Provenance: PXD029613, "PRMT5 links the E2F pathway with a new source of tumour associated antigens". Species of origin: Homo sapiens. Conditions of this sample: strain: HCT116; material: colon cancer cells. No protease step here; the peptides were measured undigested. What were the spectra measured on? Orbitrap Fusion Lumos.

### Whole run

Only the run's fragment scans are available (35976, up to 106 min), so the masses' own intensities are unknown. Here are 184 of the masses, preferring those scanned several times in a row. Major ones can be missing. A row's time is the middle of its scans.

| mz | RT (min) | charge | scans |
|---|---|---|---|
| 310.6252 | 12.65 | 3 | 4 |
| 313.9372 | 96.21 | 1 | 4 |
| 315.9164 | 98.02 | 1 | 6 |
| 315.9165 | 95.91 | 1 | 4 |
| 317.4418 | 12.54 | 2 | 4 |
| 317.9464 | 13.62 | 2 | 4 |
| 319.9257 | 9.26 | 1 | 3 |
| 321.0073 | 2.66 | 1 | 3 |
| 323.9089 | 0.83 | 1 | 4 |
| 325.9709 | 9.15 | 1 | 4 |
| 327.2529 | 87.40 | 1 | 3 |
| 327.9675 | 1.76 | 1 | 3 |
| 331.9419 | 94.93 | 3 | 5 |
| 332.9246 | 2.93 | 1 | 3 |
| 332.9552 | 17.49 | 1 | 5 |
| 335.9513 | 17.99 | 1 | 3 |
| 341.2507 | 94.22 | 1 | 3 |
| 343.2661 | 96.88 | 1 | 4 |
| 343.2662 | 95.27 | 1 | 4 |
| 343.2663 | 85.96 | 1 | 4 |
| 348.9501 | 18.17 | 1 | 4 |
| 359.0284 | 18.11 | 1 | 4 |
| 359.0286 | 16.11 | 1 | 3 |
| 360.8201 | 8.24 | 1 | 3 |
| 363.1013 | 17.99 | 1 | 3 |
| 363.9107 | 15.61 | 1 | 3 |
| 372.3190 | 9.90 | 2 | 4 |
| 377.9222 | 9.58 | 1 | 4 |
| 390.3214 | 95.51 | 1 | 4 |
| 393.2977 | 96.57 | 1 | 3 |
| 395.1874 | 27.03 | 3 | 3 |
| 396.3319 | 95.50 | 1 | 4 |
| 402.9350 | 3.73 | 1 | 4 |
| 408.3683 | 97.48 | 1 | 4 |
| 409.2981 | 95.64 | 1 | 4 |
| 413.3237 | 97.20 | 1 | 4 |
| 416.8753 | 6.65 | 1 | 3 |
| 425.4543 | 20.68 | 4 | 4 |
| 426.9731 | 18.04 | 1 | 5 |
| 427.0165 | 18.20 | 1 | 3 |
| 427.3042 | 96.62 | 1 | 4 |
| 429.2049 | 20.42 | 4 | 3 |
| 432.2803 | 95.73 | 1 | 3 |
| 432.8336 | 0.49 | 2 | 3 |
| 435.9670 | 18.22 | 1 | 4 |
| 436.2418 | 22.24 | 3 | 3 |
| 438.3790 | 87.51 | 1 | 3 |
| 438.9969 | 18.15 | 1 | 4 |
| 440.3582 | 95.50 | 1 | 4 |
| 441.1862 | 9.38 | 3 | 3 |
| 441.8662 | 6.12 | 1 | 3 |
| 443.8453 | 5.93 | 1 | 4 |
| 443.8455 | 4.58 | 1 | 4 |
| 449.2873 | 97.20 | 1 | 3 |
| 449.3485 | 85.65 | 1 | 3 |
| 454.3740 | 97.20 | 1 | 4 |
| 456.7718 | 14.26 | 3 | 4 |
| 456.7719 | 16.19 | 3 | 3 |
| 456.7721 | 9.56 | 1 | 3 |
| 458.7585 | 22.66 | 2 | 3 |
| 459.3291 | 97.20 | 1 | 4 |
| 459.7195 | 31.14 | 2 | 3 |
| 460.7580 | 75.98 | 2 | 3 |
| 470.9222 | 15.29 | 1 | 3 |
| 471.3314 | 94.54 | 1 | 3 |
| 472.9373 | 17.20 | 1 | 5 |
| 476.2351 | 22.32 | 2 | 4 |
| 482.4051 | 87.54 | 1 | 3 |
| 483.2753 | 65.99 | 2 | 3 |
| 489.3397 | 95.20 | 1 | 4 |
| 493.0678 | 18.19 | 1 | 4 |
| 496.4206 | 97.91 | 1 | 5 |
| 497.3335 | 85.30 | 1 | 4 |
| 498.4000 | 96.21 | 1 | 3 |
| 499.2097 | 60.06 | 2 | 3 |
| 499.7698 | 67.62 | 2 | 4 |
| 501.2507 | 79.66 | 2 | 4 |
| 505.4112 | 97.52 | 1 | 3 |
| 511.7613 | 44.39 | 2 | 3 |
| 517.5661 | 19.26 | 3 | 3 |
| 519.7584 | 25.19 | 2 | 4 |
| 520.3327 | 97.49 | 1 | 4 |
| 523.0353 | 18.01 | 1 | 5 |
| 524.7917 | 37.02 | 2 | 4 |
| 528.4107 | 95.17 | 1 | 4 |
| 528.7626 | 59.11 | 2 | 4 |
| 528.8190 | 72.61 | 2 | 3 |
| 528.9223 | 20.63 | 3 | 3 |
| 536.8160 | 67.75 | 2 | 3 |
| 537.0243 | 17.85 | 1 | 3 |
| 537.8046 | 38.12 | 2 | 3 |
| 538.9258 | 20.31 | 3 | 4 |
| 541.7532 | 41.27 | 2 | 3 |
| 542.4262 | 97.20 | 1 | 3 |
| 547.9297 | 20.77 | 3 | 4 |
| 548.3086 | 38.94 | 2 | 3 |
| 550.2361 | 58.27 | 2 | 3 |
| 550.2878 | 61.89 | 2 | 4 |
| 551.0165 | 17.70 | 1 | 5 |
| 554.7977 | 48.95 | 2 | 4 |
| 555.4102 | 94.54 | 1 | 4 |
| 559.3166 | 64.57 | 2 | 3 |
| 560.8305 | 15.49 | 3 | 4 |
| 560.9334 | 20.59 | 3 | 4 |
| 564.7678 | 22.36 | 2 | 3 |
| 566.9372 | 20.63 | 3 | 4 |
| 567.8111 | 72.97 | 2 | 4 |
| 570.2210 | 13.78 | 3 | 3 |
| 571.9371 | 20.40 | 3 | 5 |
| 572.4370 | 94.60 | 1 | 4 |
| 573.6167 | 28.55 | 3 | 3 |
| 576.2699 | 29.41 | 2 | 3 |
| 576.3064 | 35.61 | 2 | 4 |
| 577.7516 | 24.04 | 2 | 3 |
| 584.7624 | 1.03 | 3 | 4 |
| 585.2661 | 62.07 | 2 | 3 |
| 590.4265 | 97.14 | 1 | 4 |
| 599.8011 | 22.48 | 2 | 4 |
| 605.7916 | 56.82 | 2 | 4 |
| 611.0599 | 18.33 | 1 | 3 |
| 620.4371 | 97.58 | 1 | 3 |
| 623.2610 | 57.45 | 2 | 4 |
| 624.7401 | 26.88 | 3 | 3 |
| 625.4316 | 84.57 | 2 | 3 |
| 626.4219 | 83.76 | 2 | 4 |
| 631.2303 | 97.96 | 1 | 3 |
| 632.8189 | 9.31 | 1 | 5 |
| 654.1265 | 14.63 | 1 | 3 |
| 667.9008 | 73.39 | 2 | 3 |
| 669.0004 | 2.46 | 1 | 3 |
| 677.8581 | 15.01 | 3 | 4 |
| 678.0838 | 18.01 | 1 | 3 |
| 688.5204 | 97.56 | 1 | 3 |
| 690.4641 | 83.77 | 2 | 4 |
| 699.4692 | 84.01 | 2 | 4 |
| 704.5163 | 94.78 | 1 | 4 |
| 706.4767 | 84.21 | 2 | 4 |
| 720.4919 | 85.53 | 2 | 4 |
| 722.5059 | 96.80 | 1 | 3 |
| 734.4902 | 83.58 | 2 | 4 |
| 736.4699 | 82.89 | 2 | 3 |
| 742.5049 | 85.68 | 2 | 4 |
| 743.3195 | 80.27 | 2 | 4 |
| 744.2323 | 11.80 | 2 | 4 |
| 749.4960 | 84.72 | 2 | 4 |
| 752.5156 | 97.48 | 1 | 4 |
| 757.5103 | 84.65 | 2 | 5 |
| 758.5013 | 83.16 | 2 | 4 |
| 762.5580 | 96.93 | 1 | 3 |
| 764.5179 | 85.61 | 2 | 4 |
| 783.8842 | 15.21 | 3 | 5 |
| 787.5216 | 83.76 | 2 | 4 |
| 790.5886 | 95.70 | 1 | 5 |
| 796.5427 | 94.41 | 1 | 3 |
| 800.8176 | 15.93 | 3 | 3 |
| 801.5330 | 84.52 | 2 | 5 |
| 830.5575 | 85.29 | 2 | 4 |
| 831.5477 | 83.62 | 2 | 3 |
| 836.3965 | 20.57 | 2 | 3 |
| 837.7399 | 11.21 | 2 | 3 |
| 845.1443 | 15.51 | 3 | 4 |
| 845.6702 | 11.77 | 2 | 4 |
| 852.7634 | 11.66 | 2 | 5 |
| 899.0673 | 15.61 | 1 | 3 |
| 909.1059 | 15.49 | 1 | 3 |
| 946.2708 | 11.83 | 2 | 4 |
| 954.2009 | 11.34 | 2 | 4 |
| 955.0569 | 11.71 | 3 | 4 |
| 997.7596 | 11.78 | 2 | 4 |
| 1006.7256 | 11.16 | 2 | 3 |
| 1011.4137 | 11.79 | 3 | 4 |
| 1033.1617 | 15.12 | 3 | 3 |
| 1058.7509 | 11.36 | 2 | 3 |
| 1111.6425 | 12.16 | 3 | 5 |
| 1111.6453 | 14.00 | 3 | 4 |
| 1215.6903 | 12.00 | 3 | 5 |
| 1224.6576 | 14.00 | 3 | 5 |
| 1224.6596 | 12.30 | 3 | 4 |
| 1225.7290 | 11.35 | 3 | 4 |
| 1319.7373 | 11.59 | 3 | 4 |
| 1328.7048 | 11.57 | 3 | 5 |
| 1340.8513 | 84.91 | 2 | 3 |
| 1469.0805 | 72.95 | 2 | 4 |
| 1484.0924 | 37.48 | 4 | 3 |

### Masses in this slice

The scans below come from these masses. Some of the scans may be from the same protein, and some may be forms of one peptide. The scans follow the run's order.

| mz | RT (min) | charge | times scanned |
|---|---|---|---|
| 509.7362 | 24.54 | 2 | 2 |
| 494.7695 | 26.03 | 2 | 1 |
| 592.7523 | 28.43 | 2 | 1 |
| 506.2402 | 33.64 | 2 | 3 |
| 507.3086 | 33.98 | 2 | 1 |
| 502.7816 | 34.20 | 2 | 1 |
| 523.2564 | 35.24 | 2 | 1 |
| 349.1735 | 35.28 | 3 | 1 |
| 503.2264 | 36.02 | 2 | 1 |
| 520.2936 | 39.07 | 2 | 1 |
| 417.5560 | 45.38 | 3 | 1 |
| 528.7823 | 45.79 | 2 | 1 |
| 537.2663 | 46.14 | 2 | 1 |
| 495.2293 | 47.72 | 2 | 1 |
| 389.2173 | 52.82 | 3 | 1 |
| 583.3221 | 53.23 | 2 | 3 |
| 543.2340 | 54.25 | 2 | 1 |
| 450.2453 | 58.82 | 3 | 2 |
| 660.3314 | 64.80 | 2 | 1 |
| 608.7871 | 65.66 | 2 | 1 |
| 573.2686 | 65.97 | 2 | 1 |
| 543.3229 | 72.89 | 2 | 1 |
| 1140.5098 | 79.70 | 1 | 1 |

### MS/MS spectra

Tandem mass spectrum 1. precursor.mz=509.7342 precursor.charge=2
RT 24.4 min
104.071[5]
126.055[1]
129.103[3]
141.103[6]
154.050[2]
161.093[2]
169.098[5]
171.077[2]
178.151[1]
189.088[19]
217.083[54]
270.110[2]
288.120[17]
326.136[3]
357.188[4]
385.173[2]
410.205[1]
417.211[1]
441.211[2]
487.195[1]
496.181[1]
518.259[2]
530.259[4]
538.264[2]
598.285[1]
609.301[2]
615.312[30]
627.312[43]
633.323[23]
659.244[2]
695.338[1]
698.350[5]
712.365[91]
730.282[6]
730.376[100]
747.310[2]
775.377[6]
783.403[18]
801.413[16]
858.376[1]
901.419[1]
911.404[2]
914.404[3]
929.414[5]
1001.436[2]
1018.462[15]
Fragment ions: 161.093 is y2+ +AA, 775.377 is y7+, 496.181 is b4+, 659.244 is b5+ +Y, 730.282 is b6+ +A, 858.376 is b7+ +K, 929.414 is b8+ +A, 911.404 is b8-H2O+, 901.419 is a8+, 1018.462 is parent+
Ranking:
- NEHDYAKAA	0.90
Protein: ER membrane protein complex subunit 2 (EMC2, Q15006)

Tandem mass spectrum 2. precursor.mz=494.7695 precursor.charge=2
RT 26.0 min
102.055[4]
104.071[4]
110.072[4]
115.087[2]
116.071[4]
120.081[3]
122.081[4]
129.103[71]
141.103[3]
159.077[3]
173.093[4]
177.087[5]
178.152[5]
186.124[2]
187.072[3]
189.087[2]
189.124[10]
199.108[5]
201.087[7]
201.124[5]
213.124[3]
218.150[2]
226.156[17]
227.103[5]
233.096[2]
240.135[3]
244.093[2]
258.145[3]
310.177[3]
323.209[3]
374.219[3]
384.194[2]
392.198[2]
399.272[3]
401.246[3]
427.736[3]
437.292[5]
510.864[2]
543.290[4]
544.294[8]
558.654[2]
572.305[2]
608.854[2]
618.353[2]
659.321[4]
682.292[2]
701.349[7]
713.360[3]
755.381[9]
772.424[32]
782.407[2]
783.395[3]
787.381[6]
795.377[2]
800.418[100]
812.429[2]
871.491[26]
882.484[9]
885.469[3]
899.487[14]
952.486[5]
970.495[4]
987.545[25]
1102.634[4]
Fragment ions: 189.124 is y2+ +VA, 258.145 is b2+ +KE, 572.305 is b5+ +KAD, 701.349 is b6+ +E, 800.418 is b7+ +V, 899.487 is b8+ +V, 240.135 is b2-H2O+, 782.407 is b7-H2O+, 783.395 is b7-NH3+, 392.198 is b7-NH3++, 772.424 is a7+, 871.491 is a8+, 102.055 is immonium E
Ranking:
- KEKADEVVA	0.99
Protein: Probable ATP-dependent RNA helicase DHX37 (DHX37, Q8IY37)

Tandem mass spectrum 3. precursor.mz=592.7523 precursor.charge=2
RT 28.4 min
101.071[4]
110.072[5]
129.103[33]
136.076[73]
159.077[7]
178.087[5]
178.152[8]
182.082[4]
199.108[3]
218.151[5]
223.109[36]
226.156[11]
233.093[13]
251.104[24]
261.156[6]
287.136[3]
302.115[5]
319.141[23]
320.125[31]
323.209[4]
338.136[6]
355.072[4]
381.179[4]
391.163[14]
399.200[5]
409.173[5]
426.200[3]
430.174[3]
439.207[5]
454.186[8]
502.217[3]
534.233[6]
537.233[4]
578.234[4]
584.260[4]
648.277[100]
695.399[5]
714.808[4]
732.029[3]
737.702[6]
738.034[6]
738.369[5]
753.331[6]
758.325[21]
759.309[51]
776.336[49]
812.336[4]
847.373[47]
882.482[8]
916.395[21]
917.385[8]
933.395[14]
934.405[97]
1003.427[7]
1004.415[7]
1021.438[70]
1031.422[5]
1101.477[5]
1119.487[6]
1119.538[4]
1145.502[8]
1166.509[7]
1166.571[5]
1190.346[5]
Fragment ions: 182.082 is y1+ +Y, 319.141 is y2+ +H, 534.233 is y4+ +SQ, 648.277 is y6+ +GG, 776.336 is y7+ +Q, 847.373 is y8+ +A, 934.405 is y9+ +S, 1021.438 is y10+ +S, 251.104 is b2+ +YS, 338.136 is b3+ +S, 409.173 is b4+ +A, 537.233 is b5+ +Q, 1003.427 is b10+, 502.217 is b10++, 430.174 is y3-NH3+, 758.325 is y7-H2O+, 759.309 is y7-NH3+, 916.395 is y9-H2O+, 917.385 is y9-NH3+, 1004.415 is y10-NH3+, 233.093 is b2-H2O+, 320.125 is b3-H2O+, 391.163 is b4-H2O+, 223.109 is a2+, 381.179 is a4+, 159.077 is internal-SA, 287.136 is internal-SAQ, 101.071 is immonium Q, 110.072 is immonium H, 136.076 is immonium Y
Ranking:
- YSSAQGGSQHY	0.99
Protein: Calcium-responsive transactivator (SS18L1, O75177)

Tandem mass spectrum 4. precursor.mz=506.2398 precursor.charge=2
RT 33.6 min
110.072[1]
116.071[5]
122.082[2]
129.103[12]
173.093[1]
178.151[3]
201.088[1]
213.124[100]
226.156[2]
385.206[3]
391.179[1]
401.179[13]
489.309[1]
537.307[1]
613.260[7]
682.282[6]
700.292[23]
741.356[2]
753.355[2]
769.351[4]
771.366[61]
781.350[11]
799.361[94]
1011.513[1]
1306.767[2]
Fragment ions: 116.071 is y1+ +P, 213.124 is y2+ +P, 401.179 is b3+ +RED, 613.260 is b5+ +PD, 700.292 is b6+ +S, 799.361 is b7+ +V, 682.282 is b6-H2O+, 781.350 is b7-H2O+, 391.179 is b7-H2O++, 771.366 is a7+
Ranking:
- REDPDSVPP	0.99
Protein: Sulfiredoxin-1 (SRXN1, Q9BYN0)

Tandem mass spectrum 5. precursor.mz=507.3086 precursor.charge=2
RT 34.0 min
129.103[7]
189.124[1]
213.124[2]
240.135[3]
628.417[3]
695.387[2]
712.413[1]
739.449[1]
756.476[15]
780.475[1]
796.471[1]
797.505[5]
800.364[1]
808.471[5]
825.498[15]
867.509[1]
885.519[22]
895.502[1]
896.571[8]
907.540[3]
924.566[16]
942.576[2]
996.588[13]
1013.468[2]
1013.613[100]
Fragment ions: 189.124 is y2+ +VA, 628.417 is y6+, 756.476 is y7+ +Q, 885.519 is y8+ +E, 712.413 is b6+, 825.498 is b7+ +L, 924.566 is b8+ +V, 739.449 is y7-NH3+, 867.509 is y8-H2O+, 240.135 is b2-H2O+, 695.387 is b6-NH3+, 808.471 is b7-NH3+, 907.540 is b8-NH3+, 797.505 is a7+, 896.571 is a8+, 1013.613 is parent+
Ranking:
- KEQGRLLVA	0.99
Protein: Isoleucine--tRNA ligase, cytoplasmic (IARS1, P41252)

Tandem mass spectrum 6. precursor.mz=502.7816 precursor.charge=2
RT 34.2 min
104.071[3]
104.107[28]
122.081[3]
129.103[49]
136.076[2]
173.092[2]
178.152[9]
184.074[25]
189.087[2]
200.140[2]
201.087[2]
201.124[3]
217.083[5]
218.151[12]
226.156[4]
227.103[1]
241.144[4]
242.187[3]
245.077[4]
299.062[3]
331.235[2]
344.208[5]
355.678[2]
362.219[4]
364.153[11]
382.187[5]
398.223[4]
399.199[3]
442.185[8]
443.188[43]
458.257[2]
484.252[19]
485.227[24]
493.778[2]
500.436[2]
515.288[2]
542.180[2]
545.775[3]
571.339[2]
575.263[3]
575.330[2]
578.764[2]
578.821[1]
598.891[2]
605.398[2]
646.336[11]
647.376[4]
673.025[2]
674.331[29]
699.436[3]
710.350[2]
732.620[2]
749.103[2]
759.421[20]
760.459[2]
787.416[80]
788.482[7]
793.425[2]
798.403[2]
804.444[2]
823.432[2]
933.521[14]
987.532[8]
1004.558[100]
Fragment ions: 218.151 is y2+ +KA, 331.235 is y3+ +I, 788.482 is y7+, 217.083 is b2+ +SE, 575.263 is b5+ +MRA, 674.331 is b6+ +V, 787.416 is b7+ +I, 458.257 is b8++ +K, 200.140 is y2-H2O+, 201.124 is y2-NH3+, 189.087 is a2+, 646.336 is a6+, 759.421 is a7+, 493.778 is parent-H2O++, 1004.558 is parent+
Ranking:
- SEMRAVIKA	0.98
Protein: Protein polybromo-1 (PBRM1, Q86U86)

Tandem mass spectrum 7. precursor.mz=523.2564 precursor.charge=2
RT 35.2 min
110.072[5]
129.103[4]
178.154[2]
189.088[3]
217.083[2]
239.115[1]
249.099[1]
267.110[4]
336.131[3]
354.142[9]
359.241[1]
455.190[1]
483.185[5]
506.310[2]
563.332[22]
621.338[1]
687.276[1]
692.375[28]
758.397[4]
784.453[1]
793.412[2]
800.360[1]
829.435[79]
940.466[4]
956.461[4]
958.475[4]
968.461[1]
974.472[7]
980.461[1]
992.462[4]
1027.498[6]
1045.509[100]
Fragment ions: 359.241 is y3+ +LRA, 506.310 is y4+ +F, 563.332 is y5+ +G, 692.375 is y6+ +E, 829.435 is y7+ +H, 958.475 is y8+ +E, 217.083 is b2+ +SE, 354.142 is b3+ +H, 483.185 is b4+ +E, 687.276 is b6+ +GF, 800.360 is b7+ +L, 956.461 is b8+ +R, 940.466 is y8-H2O+, 336.131 is b3-H2O+, 189.088 is a2+, 455.190 is a4+, 1045.509 is parent+, 239.115 is internal-EH-CO, 249.099 is internal-EH-H2O, 267.110 is internal-EH, 110.072 is immonium H
Ranking:
- SEHEGFLRA	0.99
Protein: Amyloid beta precursor like protein 1 (APLP1, P51693)

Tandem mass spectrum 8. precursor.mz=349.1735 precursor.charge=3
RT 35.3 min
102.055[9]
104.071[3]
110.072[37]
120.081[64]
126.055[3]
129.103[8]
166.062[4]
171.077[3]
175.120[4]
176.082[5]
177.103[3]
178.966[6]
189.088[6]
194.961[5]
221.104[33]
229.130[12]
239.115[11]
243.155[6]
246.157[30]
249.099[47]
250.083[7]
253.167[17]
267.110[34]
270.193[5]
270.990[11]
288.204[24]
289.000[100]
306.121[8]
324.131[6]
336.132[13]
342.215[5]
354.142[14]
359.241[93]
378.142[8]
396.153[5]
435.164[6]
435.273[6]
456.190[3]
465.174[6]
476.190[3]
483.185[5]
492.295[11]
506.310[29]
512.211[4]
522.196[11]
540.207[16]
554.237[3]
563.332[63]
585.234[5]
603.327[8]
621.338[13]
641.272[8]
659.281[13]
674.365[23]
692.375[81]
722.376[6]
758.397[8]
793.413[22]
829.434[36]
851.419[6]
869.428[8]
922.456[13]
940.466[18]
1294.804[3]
The same neutral mass as scan 7, in a different charge state and at about the same time. The peaks in common include scan 7's b3+, b4+, y3+, y4+, y5+, y6+ and y7+.
Fragment ions: 246.157 is y2+ +RA, 359.241 is y3+ +L, 506.310 is y4+ +F, 563.332 is y5+ +G, 692.375 is y6+ +E, 829.434 is y7+ +H, 354.142 is b3+ +SEH, 483.185 is b4+ +E, 540.207 is b5+ +G, 229.130 is y2-NH3+, 342.215 is y3-NH3+, 674.365 is y6-H2O+, 940.466 is y8-H2O+, 336.132 is b3-H2O+, 465.174 is b4-H2O+, 522.196 is b5-H2O+, 189.088 is a2+, 512.211 is a5+, 239.115 is internal-EH-CO, 249.099 is internal-EH-H2O, 267.110 is internal-EH, 270.193 is internal-LR, 306.121 is internal-HEG-H2O, 324.131 is internal-HEG, 378.142 is internal-EHE-H2O, 396.153 is internal-EHE, 102.055 is immonium E, 110.072 is immonium H, 120.081 is immonium F
Ranking:
- SEHEGFLRA	0.99
Protein: Amyloid beta precursor like protein 1 (APLP1, P51693)

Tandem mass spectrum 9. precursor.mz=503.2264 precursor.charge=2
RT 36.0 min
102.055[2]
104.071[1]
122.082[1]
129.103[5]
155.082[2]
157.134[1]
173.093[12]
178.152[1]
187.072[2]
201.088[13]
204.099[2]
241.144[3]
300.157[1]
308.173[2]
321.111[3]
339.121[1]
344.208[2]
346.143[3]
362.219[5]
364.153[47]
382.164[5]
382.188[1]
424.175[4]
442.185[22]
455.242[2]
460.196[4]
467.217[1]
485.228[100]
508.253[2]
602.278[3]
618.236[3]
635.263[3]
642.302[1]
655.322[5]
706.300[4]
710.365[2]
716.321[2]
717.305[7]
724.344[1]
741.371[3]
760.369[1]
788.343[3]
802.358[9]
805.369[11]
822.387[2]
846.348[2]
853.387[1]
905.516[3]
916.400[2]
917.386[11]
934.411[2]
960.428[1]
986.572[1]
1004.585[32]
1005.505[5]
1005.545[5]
Fragment ions: 204.099 is y2+ +NA, 635.263 is y5+ +HFM(+15.99), 706.300 is y6+ +A, 805.369 is y7+ +V, 934.411 is y8+ +E, 201.088 is b2+ +AE, 300.157 is b3+ +V, 508.253 is b5+ +AH, 655.322 is b6+ +F, 802.358 is b7+ +M(+15.99), 916.400 is b8+ +N, 187.072 is y2-NH3+, 618.236 is y5-NH3+, 642.302 is y6-CH4SO+, 741.371 is y7-CH4SO+, 788.343 is y7-NH3+, 917.386 is y8-NH3+, 173.093 is a2+, 308.173 is internal-VAH, 455.242 is internal-VAHF, 102.055 is immonium E
Ranking:
- AEVAHFM(+15.99)NA	0.99
Protein: 5'-nucleotidase (NT5E, P21589)

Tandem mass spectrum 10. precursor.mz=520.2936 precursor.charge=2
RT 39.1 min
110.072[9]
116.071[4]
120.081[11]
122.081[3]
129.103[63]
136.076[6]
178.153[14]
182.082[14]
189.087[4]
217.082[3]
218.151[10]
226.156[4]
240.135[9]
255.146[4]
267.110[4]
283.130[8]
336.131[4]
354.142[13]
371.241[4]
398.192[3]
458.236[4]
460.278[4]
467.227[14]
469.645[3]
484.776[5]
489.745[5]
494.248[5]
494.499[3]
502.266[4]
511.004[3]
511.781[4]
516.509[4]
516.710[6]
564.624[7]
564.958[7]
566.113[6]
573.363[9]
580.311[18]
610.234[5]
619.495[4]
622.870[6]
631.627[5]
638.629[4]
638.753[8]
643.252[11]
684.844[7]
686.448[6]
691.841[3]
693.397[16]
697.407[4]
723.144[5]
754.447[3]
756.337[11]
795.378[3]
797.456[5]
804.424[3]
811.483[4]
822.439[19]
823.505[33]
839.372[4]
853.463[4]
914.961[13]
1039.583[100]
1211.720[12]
Fragment ions: 218.151 is y2+ +KA, 460.278 is y4+ +LE, 573.363 is y5+ +L, 686.448 is y6+ +L, 823.505 is y7+ +H, 217.082 is b2+ +SE, 354.142 is b3+ +H, 467.227 is b4+ +L, 580.311 is b5+ +L, 693.397 is b6+ +L, 822.439 is b7+ +E, 336.131 is b3-H2O+, 804.424 is b7-H2O+, 189.087 is a2+, 511.781 is parent-NH3++, 1039.583 is parent+, 110.072 is immonium H
Ranking:
- SEHLLLEKA	0.99
Protein: Solute carrier family 12 member 8 (SLC12A8, A0AV02)

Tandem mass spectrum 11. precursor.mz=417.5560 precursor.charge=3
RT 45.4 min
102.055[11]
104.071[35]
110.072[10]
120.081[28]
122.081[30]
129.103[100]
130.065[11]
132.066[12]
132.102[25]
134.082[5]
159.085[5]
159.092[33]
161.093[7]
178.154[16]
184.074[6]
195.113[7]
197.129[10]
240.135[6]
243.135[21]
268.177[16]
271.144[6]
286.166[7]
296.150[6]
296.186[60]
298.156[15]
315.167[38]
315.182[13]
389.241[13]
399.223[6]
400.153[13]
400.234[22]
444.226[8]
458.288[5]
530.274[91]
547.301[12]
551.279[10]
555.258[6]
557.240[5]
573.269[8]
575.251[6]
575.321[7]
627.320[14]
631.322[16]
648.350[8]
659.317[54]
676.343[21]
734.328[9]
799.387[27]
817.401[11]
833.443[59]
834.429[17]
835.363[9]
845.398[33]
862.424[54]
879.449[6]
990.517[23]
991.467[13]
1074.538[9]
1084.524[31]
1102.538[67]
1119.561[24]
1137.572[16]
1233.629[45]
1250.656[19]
Fragment ions: 132.102 is y1+ +L, 389.241 is y3+ +KE, 575.321 is y4+ +W, 547.301 is b4+, 676.343 is b5+ +E, 862.424 is b6+ +W, 990.517 is b7+ +K, 1119.561 is b8+ +E, 243.135 is y2-H2O+, 268.177 is b2-NH3+, 530.274 is b4-NH3+, 659.317 is b5-NH3+, 845.398 is b6-NH3+, 1102.538 is b8-NH3+, 551.279 is b8-H2O++, 648.350 is a5+, 834.429 is a6+, 1250.656 is parent+, 444.226 is internal-EWK, 573.269 is internal-EWKE, 102.055 is immonium E, 120.081 is immonium F, 159.092 is immonium W
Ranking:
- KRFDEWKEL	0.99
Protein: mRNA export factor GLE1 (GLE1, Q53GS7)

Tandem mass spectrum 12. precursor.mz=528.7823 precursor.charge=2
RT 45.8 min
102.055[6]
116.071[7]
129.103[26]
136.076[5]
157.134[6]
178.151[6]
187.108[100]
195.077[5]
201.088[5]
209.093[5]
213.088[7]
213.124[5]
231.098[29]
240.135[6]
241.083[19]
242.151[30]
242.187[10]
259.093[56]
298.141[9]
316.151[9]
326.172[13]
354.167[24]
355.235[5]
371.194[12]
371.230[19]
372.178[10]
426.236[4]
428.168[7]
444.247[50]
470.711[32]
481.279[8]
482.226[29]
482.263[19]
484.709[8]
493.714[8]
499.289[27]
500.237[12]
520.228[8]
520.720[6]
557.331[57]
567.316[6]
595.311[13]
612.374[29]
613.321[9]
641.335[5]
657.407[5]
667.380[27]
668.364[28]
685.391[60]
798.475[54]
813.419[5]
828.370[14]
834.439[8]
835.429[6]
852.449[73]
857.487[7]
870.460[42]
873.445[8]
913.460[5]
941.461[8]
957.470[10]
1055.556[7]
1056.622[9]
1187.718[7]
Fragment ions: 187.108 is y2+ +PA, 316.151 is y3+ +E, 444.247 is y4+ +K, 557.331 is y5+ +I, 685.391 is y6+ +Q, 798.475 is y7+ +I, 259.093 is b2+ +EE, 372.178 is b3+ +I, 500.237 is b4+ +Q, 613.321 is b5+ +I, 870.460 is b7+ +KE, 298.141 is y3-H2O+, 426.236 is y4-H2O+, 667.380 is y6-H2O+, 668.364 is y6-NH3+, 241.083 is b2-H2O+, 354.167 is b3-H2O+, 482.226 is b4-H2O+, 595.311 is b5-H2O+, 852.449 is b7-H2O+, 102.055 is a1+, 231.098 is a2+, 242.151 is internal-IQ, 242.187 is internal-IK, 355.235 is internal-IQI, 371.194 is internal-EIQ, 371.230 is internal-IKE, 499.289 is internal-QIKE
Ranking:
- EEIQIKEPA	0.99
Protein: N-terminal kinase-like protein (SCYL1, Q96KG9)

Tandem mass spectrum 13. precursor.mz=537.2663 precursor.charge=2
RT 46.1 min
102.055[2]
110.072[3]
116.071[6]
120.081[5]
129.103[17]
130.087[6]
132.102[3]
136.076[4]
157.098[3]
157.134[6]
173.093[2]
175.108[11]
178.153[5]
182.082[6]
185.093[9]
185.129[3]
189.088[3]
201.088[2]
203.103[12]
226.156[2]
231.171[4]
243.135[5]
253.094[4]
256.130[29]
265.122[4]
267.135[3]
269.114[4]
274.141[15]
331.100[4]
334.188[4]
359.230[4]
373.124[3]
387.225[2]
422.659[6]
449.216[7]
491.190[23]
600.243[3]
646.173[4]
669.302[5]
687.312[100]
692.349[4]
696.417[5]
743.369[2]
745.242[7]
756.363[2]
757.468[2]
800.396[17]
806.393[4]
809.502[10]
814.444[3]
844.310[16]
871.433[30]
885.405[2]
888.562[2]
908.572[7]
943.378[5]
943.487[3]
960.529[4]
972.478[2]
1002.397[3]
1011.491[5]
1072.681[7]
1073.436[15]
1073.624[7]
Fragment ions: 182.082 is y1+ +Y, 491.190 is y4+ +HDG, 687.312 is y6+ +PV, 800.396 is y7+ +I, 871.433 is y8+ +A, 972.478 is y9+ +T, 203.103 is b2+ +TT, 274.141 is b3+ +A, 387.225 is b4+ +I, 669.302 is y6-H2O+, 185.093 is b2-H2O+, 256.130 is b3-H2O+, 175.108 is a2+, 359.230 is a4+, 157.134 is internal-AI-CO, 173.093 is internal-TA, 185.129 is internal-AI, 253.094 is internal-HD, 334.188 is internal-PVH, 449.216 is internal-PVHD, 110.072 is immonium H, 136.076 is immonium Y
Ranking:
- TTAIPVHDGY	0.99
Protein: Actin-like protein 6A (ACTL6A, O96019) (or a close relative)

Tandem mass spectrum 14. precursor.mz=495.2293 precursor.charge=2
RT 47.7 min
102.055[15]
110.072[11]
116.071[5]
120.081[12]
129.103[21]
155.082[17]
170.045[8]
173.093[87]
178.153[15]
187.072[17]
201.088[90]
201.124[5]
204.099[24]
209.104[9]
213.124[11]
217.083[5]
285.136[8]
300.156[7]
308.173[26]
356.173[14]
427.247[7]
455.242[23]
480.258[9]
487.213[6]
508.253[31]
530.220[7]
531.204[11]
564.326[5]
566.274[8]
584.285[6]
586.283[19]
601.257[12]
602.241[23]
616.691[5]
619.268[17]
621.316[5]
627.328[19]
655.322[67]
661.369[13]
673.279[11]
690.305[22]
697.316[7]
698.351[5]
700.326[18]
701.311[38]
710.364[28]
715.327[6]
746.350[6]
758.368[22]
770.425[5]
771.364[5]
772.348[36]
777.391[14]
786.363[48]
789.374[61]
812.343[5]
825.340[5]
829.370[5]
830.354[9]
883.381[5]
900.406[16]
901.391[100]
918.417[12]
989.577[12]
Compared with scan 9, this peptide measures about 15.99 Da lighter. Recurring here: that scan's b2+, b3+, b5+, b6+ and y2+. Moved by the same mass: scan 9's b7+ to 786.363, b8+ to 900.406, y5+ to 619.268, y6+ to 690.305, y7+ to 789.374.
Fragment ions: 204.099 is y2+ +NA, 619.268 is y5+ +HFM, 690.305 is y6+ +A, 789.374 is y7+ +V, 918.417 is y8+ +E, 201.088 is b2+ +AE, 300.156 is b3+ +V, 508.253 is b5+ +AH, 655.322 is b6+ +F, 786.363 is b7+ +M, 900.406 is b8+ +N, 187.072 is y2-NH3+, 602.241 is y5-NH3+, 673.279 is y6-NH3+, 772.348 is y7-NH3+, 901.391 is y8-NH3+, 883.381 is b8-NH3+, 173.093 is a2+, 480.258 is a5+, 627.328 is a6+, 758.368 is a7+, 209.104 is internal-AH, 285.136 is internal-HF, 308.173 is internal-VAH, 356.173 is internal-AHF, 455.242 is internal-VAHF, 487.213 is internal-AHFM, 530.220 is internal-HFMN, 102.055 is immonium E, 110.072 is immonium H, 120.081 is immonium F
Ranking:
- AEVAHFMNA	0.99
Protein: 5'-nucleotidase (NT5E, P21589)

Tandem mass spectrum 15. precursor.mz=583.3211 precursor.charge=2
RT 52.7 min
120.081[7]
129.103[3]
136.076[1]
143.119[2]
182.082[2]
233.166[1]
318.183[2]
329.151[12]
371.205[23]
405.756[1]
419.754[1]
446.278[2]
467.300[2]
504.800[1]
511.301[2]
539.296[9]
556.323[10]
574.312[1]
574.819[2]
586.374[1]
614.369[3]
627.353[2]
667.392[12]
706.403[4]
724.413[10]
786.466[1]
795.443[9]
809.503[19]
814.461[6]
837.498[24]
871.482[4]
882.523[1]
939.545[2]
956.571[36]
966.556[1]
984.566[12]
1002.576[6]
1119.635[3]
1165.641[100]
Fragment ions: 182.082 is y1+ +Y, 329.151 is y2+ +F, 627.353 is y5+ +KGL, 795.443 is y7+ +PA, 371.205 is b3+ +RVD, 539.296 is b5+ +PA, 667.392 is b6+ +K, 724.413 is b7+ +G, 837.498 is b8+ +L, 984.566 is b9+ +F, 706.403 is b7-H2O+, 966.556 is b9-H2O+, 511.301 is a5+, 809.503 is a8+, 956.571 is a9+, 1165.641 is parent+, 318.183 is internal-GLF, 446.278 is internal-KGLF, 467.300 is internal-PAKGL, 614.369 is internal-PAKGLF, 120.081 is immonium F, 136.076 is immonium Y
Ranking:
- RVDPAKGLFY	0.99
Protein: U5 small nuclear ribonucleoprotein 200 kDa helicase (SNRNP200, O75643)

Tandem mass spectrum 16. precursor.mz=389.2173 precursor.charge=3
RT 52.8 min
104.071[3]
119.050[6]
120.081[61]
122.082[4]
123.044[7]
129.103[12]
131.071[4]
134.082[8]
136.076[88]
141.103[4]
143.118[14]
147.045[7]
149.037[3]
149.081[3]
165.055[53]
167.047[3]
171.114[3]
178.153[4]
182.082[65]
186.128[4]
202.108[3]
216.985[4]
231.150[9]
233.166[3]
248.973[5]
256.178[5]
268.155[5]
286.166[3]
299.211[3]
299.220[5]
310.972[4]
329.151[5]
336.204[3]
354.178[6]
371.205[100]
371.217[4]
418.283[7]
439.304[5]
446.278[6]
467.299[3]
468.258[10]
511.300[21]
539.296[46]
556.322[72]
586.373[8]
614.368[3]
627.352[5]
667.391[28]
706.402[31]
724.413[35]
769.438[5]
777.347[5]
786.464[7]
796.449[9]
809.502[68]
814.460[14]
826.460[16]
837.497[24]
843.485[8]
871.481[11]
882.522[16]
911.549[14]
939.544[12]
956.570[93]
Same neutral mass as scan 15, at another charge and at about the same time. Recurring here: scan 15's b3+, b5+, b6+, b7+, b8+, y1+, y2+ and y5+.
Fragment ions: 182.082 is y1+ +Y, 329.151 is y2+ +F, 627.352 is y5+ +KGL, 256.178 is b2+ +RV, 371.205 is b3+ +D, 468.258 is b4+ +P, 539.296 is b5+ +A, 667.391 is b6+ +K, 724.413 is b7+ +G, 837.497 is b8+ +L, 354.178 is b3-NH3+, 706.402 is b7-H2O+, 511.300 is a5+, 809.502 is a8+, 143.118 is internal-GL-CO, 171.114 is internal-GL, 299.211 is internal-KGL, 446.278 is internal-KGLF, 467.299 is internal-PAKGL, 614.368 is internal-PAKGLF, 120.081 is immonium F, 136.076 is immonium Y
Ranking:
- RVDPAKGLFY	0.99
Protein: U5 small nuclear ribonucleoprotein 200 kDa helicase (SNRNP200, O75643)

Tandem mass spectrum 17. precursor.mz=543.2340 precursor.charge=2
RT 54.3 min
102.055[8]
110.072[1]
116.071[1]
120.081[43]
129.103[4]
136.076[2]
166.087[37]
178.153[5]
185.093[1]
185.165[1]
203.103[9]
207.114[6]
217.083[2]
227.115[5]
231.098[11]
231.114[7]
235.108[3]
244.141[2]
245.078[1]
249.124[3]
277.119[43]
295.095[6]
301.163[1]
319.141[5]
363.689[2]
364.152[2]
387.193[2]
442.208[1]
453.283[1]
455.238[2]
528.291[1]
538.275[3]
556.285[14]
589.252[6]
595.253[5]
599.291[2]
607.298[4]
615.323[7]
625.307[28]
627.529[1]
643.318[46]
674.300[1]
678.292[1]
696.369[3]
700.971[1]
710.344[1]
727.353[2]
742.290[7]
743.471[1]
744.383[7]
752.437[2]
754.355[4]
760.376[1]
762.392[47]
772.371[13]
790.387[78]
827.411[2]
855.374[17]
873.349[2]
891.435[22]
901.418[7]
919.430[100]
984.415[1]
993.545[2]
Fragment ions: 319.141 is y2+ +HY, 595.253 is y4+ +FE, 742.290 is y5+ +M(+15.99), 855.374 is y6+ +L, 984.415 is y7+ +E, 231.098 is b2+ +TE, 678.292 is y5-CH4SO+, 203.103 is a2+, 102.055 is immonium E, 110.072 is immonium H, 120.081 is immonium F, 136.076 is immonium Y
Ranking:
- TELM(+15.99)FEHY	0.99
Protein: Actin-like protein 6A (ACTL6A, O96019)

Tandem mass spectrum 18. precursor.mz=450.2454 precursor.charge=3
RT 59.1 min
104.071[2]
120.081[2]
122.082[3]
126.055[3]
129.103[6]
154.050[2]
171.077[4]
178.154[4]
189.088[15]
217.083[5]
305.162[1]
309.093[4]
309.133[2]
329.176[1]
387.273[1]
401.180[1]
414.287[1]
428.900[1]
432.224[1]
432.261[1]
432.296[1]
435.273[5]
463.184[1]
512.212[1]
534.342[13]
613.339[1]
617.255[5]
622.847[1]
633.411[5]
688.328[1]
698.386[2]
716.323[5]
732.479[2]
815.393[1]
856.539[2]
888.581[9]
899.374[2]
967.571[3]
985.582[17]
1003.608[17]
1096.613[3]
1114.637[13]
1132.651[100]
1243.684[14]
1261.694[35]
Fragment ions: 435.273 is y3+ +IRF, 534.342 is y4+ +V, 633.411 is y5+ +V, 732.479 is y6+ +V, 888.581 is y7+ +R, 1003.608 is y8+ +D, 1132.651 is y9+ +E, 1261.694 is y10+ +E, 217.083 is b2+ +SE, 617.255 is b5+ +EDR, 309.133 is b5++, 716.323 is b6+ +V, 815.393 is b7+ +V, 305.162 is y2-NH3+, 1114.637 is y9-H2O+, 1243.684 is y10-H2O+, 189.088 is a2+, 688.328 is a6+, 401.180 is internal-EDR, 120.081 is immonium F
Ranking:
- SEEDRVVVIRF	0.99
Protein: Thioredoxin-like protein 4A (TXNL4A, P83876)

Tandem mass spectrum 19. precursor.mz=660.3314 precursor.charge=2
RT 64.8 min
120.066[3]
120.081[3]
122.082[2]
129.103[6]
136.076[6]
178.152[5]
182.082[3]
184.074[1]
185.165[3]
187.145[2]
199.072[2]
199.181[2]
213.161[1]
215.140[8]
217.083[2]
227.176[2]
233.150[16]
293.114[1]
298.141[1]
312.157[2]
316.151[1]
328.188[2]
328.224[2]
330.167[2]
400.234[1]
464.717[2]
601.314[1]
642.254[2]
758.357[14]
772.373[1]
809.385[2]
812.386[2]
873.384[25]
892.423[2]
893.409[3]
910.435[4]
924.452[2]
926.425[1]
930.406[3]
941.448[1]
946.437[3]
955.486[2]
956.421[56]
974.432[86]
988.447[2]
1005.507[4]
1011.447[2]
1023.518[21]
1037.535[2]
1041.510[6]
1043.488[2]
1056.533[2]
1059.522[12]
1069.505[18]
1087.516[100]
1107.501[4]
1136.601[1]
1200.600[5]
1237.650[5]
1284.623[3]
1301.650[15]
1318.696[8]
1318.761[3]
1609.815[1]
Fragment ions: 120.066 is y1+ +T, 233.150 is y2+ +L, 758.357 is b6+, 873.384 is b7+ +D, 974.432 is b8+ +T, 1087.516 is b9+ +L, 1200.600 is b10+ +L, 215.140 is y2-H2O+, 328.224 is y3-H2O+, 809.385 is b7-CH4SO+, 910.435 is b8-CH4SO+, 956.421 is b8-H2O+, 1023.518 is b9-CH4SO+, 1069.505 is b9-H2O+, 1136.601 is b10-CH4SO+, 946.437 is a8+, 1059.522 is a9+, 199.072 is internal-DT-H2O, 199.181 is internal-LL-CO, 217.083 is internal-DT, 227.176 is internal-LL, 298.141 is internal-VDT-H2O, 312.157 is internal-DTL-H2O, 316.151 is internal-VDT, 330.167 is internal-DTL, 136.076 is immonium Y
Ranking:
- KM(+15.99)YGYVDTLLT	0.99
Protein: General transcription factor 3C polypeptide 3 (GTF3C3, Q9Y5Q9)

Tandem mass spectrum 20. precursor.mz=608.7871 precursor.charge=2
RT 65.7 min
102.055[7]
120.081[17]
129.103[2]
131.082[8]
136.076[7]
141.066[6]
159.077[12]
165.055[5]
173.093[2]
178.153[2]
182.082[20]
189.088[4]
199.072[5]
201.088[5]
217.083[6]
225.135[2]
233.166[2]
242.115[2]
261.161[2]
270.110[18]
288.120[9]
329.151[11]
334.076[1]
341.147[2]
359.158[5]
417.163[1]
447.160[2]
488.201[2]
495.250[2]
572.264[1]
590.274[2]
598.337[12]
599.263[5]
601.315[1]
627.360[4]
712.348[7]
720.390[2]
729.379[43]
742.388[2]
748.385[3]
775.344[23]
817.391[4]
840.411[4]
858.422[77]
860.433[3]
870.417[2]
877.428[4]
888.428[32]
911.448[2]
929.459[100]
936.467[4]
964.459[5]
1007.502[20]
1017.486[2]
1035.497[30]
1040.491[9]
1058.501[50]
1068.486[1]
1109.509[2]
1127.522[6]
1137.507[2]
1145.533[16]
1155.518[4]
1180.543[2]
Fragment ions: 182.082 is y1+ +Y, 329.151 is y2+ +F, 598.337 is y4+ +RL, 729.379 is y5+ +M, 858.422 is y6+ +E, 929.459 is y7+ +A, 1058.501 is y8+ +E, 1145.533 is y9+ +S, 159.077 is b2+ +AS, 288.120 is b3+ +E, 359.158 is b4+ +A, 488.201 is b5+ +E, 775.344 is b7+ +MR, 888.428 is b8+ +L, 1035.497 is b9+ +F, 712.348 is y5-NH3+, 840.411 is y6-H2O+, 911.448 is y7-H2O+, 1040.491 is y8-H2O+, 1127.522 is y9-H2O+, 141.066 is b2-H2O+, 270.110 is b3-H2O+, 341.147 is b4-H2O+, 870.417 is b8-H2O+, 1017.486 is b9-H2O+, 131.082 is a2+, 860.433 is a8+, 1007.502 is a9+, 173.093 is internal-EA-CO, 189.088 is internal-SE-CO, 199.072 is internal-SE-H2O, 201.088 is internal-EA, 217.083 is internal-SE, 233.166 is internal-LF-CO, 261.161 is internal-LF, 417.163 is internal-SEAE, 102.055 is immonium E, 120.081 is immonium F, 136.076 is immonium Y
Ranking:
- ASEAEMRLFY	0.99
Protein: Probable ATP-dependent RNA helicase DHX37 (DHX37, Q8IY37)

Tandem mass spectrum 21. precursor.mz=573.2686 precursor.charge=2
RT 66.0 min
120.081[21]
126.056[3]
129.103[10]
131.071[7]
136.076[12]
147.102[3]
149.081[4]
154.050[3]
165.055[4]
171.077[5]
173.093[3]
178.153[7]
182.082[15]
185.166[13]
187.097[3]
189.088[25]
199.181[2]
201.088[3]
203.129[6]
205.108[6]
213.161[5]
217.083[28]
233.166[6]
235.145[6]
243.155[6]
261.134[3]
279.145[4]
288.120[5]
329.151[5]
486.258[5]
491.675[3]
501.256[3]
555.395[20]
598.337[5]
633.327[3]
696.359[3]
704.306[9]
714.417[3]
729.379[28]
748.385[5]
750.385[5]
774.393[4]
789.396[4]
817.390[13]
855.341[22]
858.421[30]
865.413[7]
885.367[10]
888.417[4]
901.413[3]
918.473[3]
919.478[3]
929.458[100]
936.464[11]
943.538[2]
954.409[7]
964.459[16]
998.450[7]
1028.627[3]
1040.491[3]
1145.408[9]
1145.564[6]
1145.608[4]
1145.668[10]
Against scan 20, this peptide measures about 71.04 Da lighter. Shared peaks include that scan's y1+, y2+, y4+, y5+, y6+ and y7+. Moved by the same mass: that scan's b3+ to 217.083 (b2+ here), b4+ to 288.120 (b3+ here), b7+ to 704.306 (b6+ here), b8+ to 817.390 (b7+ here), b9+ to 964.459 (b8+ here).
Fragment ions: 182.082 is y1+ +Y, 329.151 is y2+ +F, 598.337 is y4+ +RL, 729.379 is y5+ +M, 858.421 is y6+ +E, 929.458 is y7+ +A, 217.083 is b2+ +SE, 288.120 is b3+ +A, 704.306 is b6+ +EMR, 817.390 is b7+ +L, 964.459 is b8+ +F, 1040.491 is y8-H2O+, 189.088 is a2+, 789.396 is a7+, 936.464 is a8+, 173.093 is internal-EA-CO, 201.088 is internal-EA, 120.081 is immonium F, 136.076 is immonium Y
Ranking:
- SEAEMRLFY	0.99
Protein: Probable ATP-dependent RNA helicase DHX37 (DHX37, Q8IY37)

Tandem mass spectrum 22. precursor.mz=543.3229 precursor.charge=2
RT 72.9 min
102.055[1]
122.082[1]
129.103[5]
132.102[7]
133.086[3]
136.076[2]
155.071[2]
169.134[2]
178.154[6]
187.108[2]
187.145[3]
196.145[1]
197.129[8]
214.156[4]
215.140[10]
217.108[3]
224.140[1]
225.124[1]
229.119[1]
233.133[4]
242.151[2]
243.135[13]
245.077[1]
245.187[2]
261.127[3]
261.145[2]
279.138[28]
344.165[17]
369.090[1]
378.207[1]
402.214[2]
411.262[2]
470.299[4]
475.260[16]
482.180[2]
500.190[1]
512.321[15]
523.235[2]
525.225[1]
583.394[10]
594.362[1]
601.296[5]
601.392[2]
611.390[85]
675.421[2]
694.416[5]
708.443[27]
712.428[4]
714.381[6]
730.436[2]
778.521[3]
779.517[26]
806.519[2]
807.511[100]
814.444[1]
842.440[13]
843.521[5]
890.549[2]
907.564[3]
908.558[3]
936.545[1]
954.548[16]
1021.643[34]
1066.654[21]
Fragment ions: 132.102 is y1+ +L, 279.138 is y2+ +M(+15.99), 378.207 is y3+ +V, 475.260 is y4+ +P, 512.321 is b4+, 611.390 is b5+ +V, 708.443 is b6+ +P, 807.511 is b7+ +V, 954.548 is b8+ +M(+15.99), 215.140 is y2-CH4SO+, 261.127 is y2-H2O+, 411.262 is y4-CH4SO+, 594.362 is b5-NH3+, 890.549 is b8-CH4SO+, 936.545 is b8-H2O+, 583.394 is a5+, 779.517 is a7+, 169.134 is internal-VP-CO, 197.129 is internal-VP, 225.124 is internal-LE-H2O, 229.119 is internal-EV, 243.135 is internal-LE, 344.165 is internal-PVM(+15.99), 102.055 is immonium E
Ranking:
- RLLEVPVM(+15.99)L	0.99
Protein: Isochorismatase domain-containing protein 2 (ISOC2, Q96AB3)

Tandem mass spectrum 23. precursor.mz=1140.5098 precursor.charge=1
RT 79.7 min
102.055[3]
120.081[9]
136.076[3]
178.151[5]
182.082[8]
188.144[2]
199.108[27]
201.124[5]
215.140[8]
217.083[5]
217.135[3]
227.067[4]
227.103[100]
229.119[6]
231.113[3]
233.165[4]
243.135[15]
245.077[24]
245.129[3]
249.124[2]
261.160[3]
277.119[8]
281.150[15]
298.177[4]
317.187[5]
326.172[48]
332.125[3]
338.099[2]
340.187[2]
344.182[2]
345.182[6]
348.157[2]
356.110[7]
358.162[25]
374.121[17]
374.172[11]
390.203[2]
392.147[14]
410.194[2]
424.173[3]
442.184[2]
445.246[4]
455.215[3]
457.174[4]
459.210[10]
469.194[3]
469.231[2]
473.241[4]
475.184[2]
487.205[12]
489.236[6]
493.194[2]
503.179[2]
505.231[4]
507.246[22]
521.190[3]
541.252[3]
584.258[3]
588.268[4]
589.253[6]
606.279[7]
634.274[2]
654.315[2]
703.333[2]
Fragment ions: 182.082 is y1+ +Y, 281.150 is y2+ +V, 410.194 is y3+ +E, 507.246 is y4+ +P, 654.315 is y5+ +F, 243.135 is b2+ +LE, 358.162 is b3+ +D, 487.205 is b4+ +E, 634.274 is b5+ +F, 489.236 is y4-H2O+, 469.194 is b4-H2O+, 215.140 is a2+, 459.210 is a4+, 606.279 is a5+, 326.172 is internal-PEV, 356.110 is internal-EDE-H2O, 374.121 is internal-EDE, 374.172 is internal-EFP, 392.147 is internal-DEF, 473.241 is internal-FPEV, 521.190 is internal-EDEF, 102.055 is immonium E, 120.081 is immonium F, 136.076 is immonium Y
Ranking:
- LEDEFPEVY	0.99
Protein: Tubulin epsilon chain (TUBE1, Q9UJT0)

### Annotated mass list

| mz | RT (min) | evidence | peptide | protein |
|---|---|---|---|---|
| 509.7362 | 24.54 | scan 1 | NEHDYAKAA | EMC2 |
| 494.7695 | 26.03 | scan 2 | KEKADEVVA | DHX37 |
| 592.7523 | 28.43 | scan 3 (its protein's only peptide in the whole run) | YSSAQGGSQHY | SS18L1 (rests on one peptide) |
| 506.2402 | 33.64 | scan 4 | REDPDSVPP | SRXN1 |
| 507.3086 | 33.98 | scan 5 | KEQGRLLVA | IARS1 |
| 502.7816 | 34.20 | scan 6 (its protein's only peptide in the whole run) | SEMRAVIKA | PBRM1 (rests on one peptide) |
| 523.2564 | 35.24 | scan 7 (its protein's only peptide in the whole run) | SEHEGFLRA | APLP1 (rests on one peptide) |
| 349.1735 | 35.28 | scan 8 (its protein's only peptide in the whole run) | SEHEGFLRA | APLP1 (rests on one peptide) |
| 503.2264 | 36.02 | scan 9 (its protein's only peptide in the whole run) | AEVAHFM(+15.99)NA | NT5E (rests on one peptide) |
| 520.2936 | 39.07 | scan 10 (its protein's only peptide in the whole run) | SEHLLLEKA | SLC12A8 (rests on one peptide) |
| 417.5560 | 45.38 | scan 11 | KRFDEWKEL | GLE1 |
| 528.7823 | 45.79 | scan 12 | EEIQIKEPA | SCYL1 |
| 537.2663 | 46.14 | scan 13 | TTAIPVHDGY | ACTL6A (or a close relative) |
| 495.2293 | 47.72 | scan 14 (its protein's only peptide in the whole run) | AEVAHFMNA | NT5E (rests on one peptide) |
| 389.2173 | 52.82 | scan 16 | RVDPAKGLFY | SNRNP200 |
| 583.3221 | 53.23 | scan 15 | RVDPAKGLFY | SNRNP200 |
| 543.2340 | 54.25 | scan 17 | TELM(+15.99)FEHY | ACTL6A |
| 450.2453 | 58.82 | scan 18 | SEEDRVVVIRF | TXNL4A |
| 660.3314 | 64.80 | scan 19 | KM(+15.99)YGYVDTLLT | GTF3C3 |
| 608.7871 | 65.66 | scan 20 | ASEAEMRLFY | DHX37 |
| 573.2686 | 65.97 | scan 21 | SEAEMRLFY | DHX37 |
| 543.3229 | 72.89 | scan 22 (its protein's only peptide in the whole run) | RLLEVPVM(+15.99)L | ISOC2 (rests on one peptide) |
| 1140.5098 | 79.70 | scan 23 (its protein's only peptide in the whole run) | LEDEFPEVY | TUBE1 (rests on one peptide) |

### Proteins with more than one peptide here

- Scans 2, 20 and 21: 3 peptides of Probable ATP-dependent RNA helicase DHX37 (DHX37, Q8IY37). These scans cover residues 105-114 and 129-137 of its 1157 residues.
- Scans 13 and 17: 2 peptides of Actin-like protein 6A (ACTL6A, O96019). These scans cover residues 137-144 and 177-186 of its 429 residues. 1 of the peptides could also come from a close relative.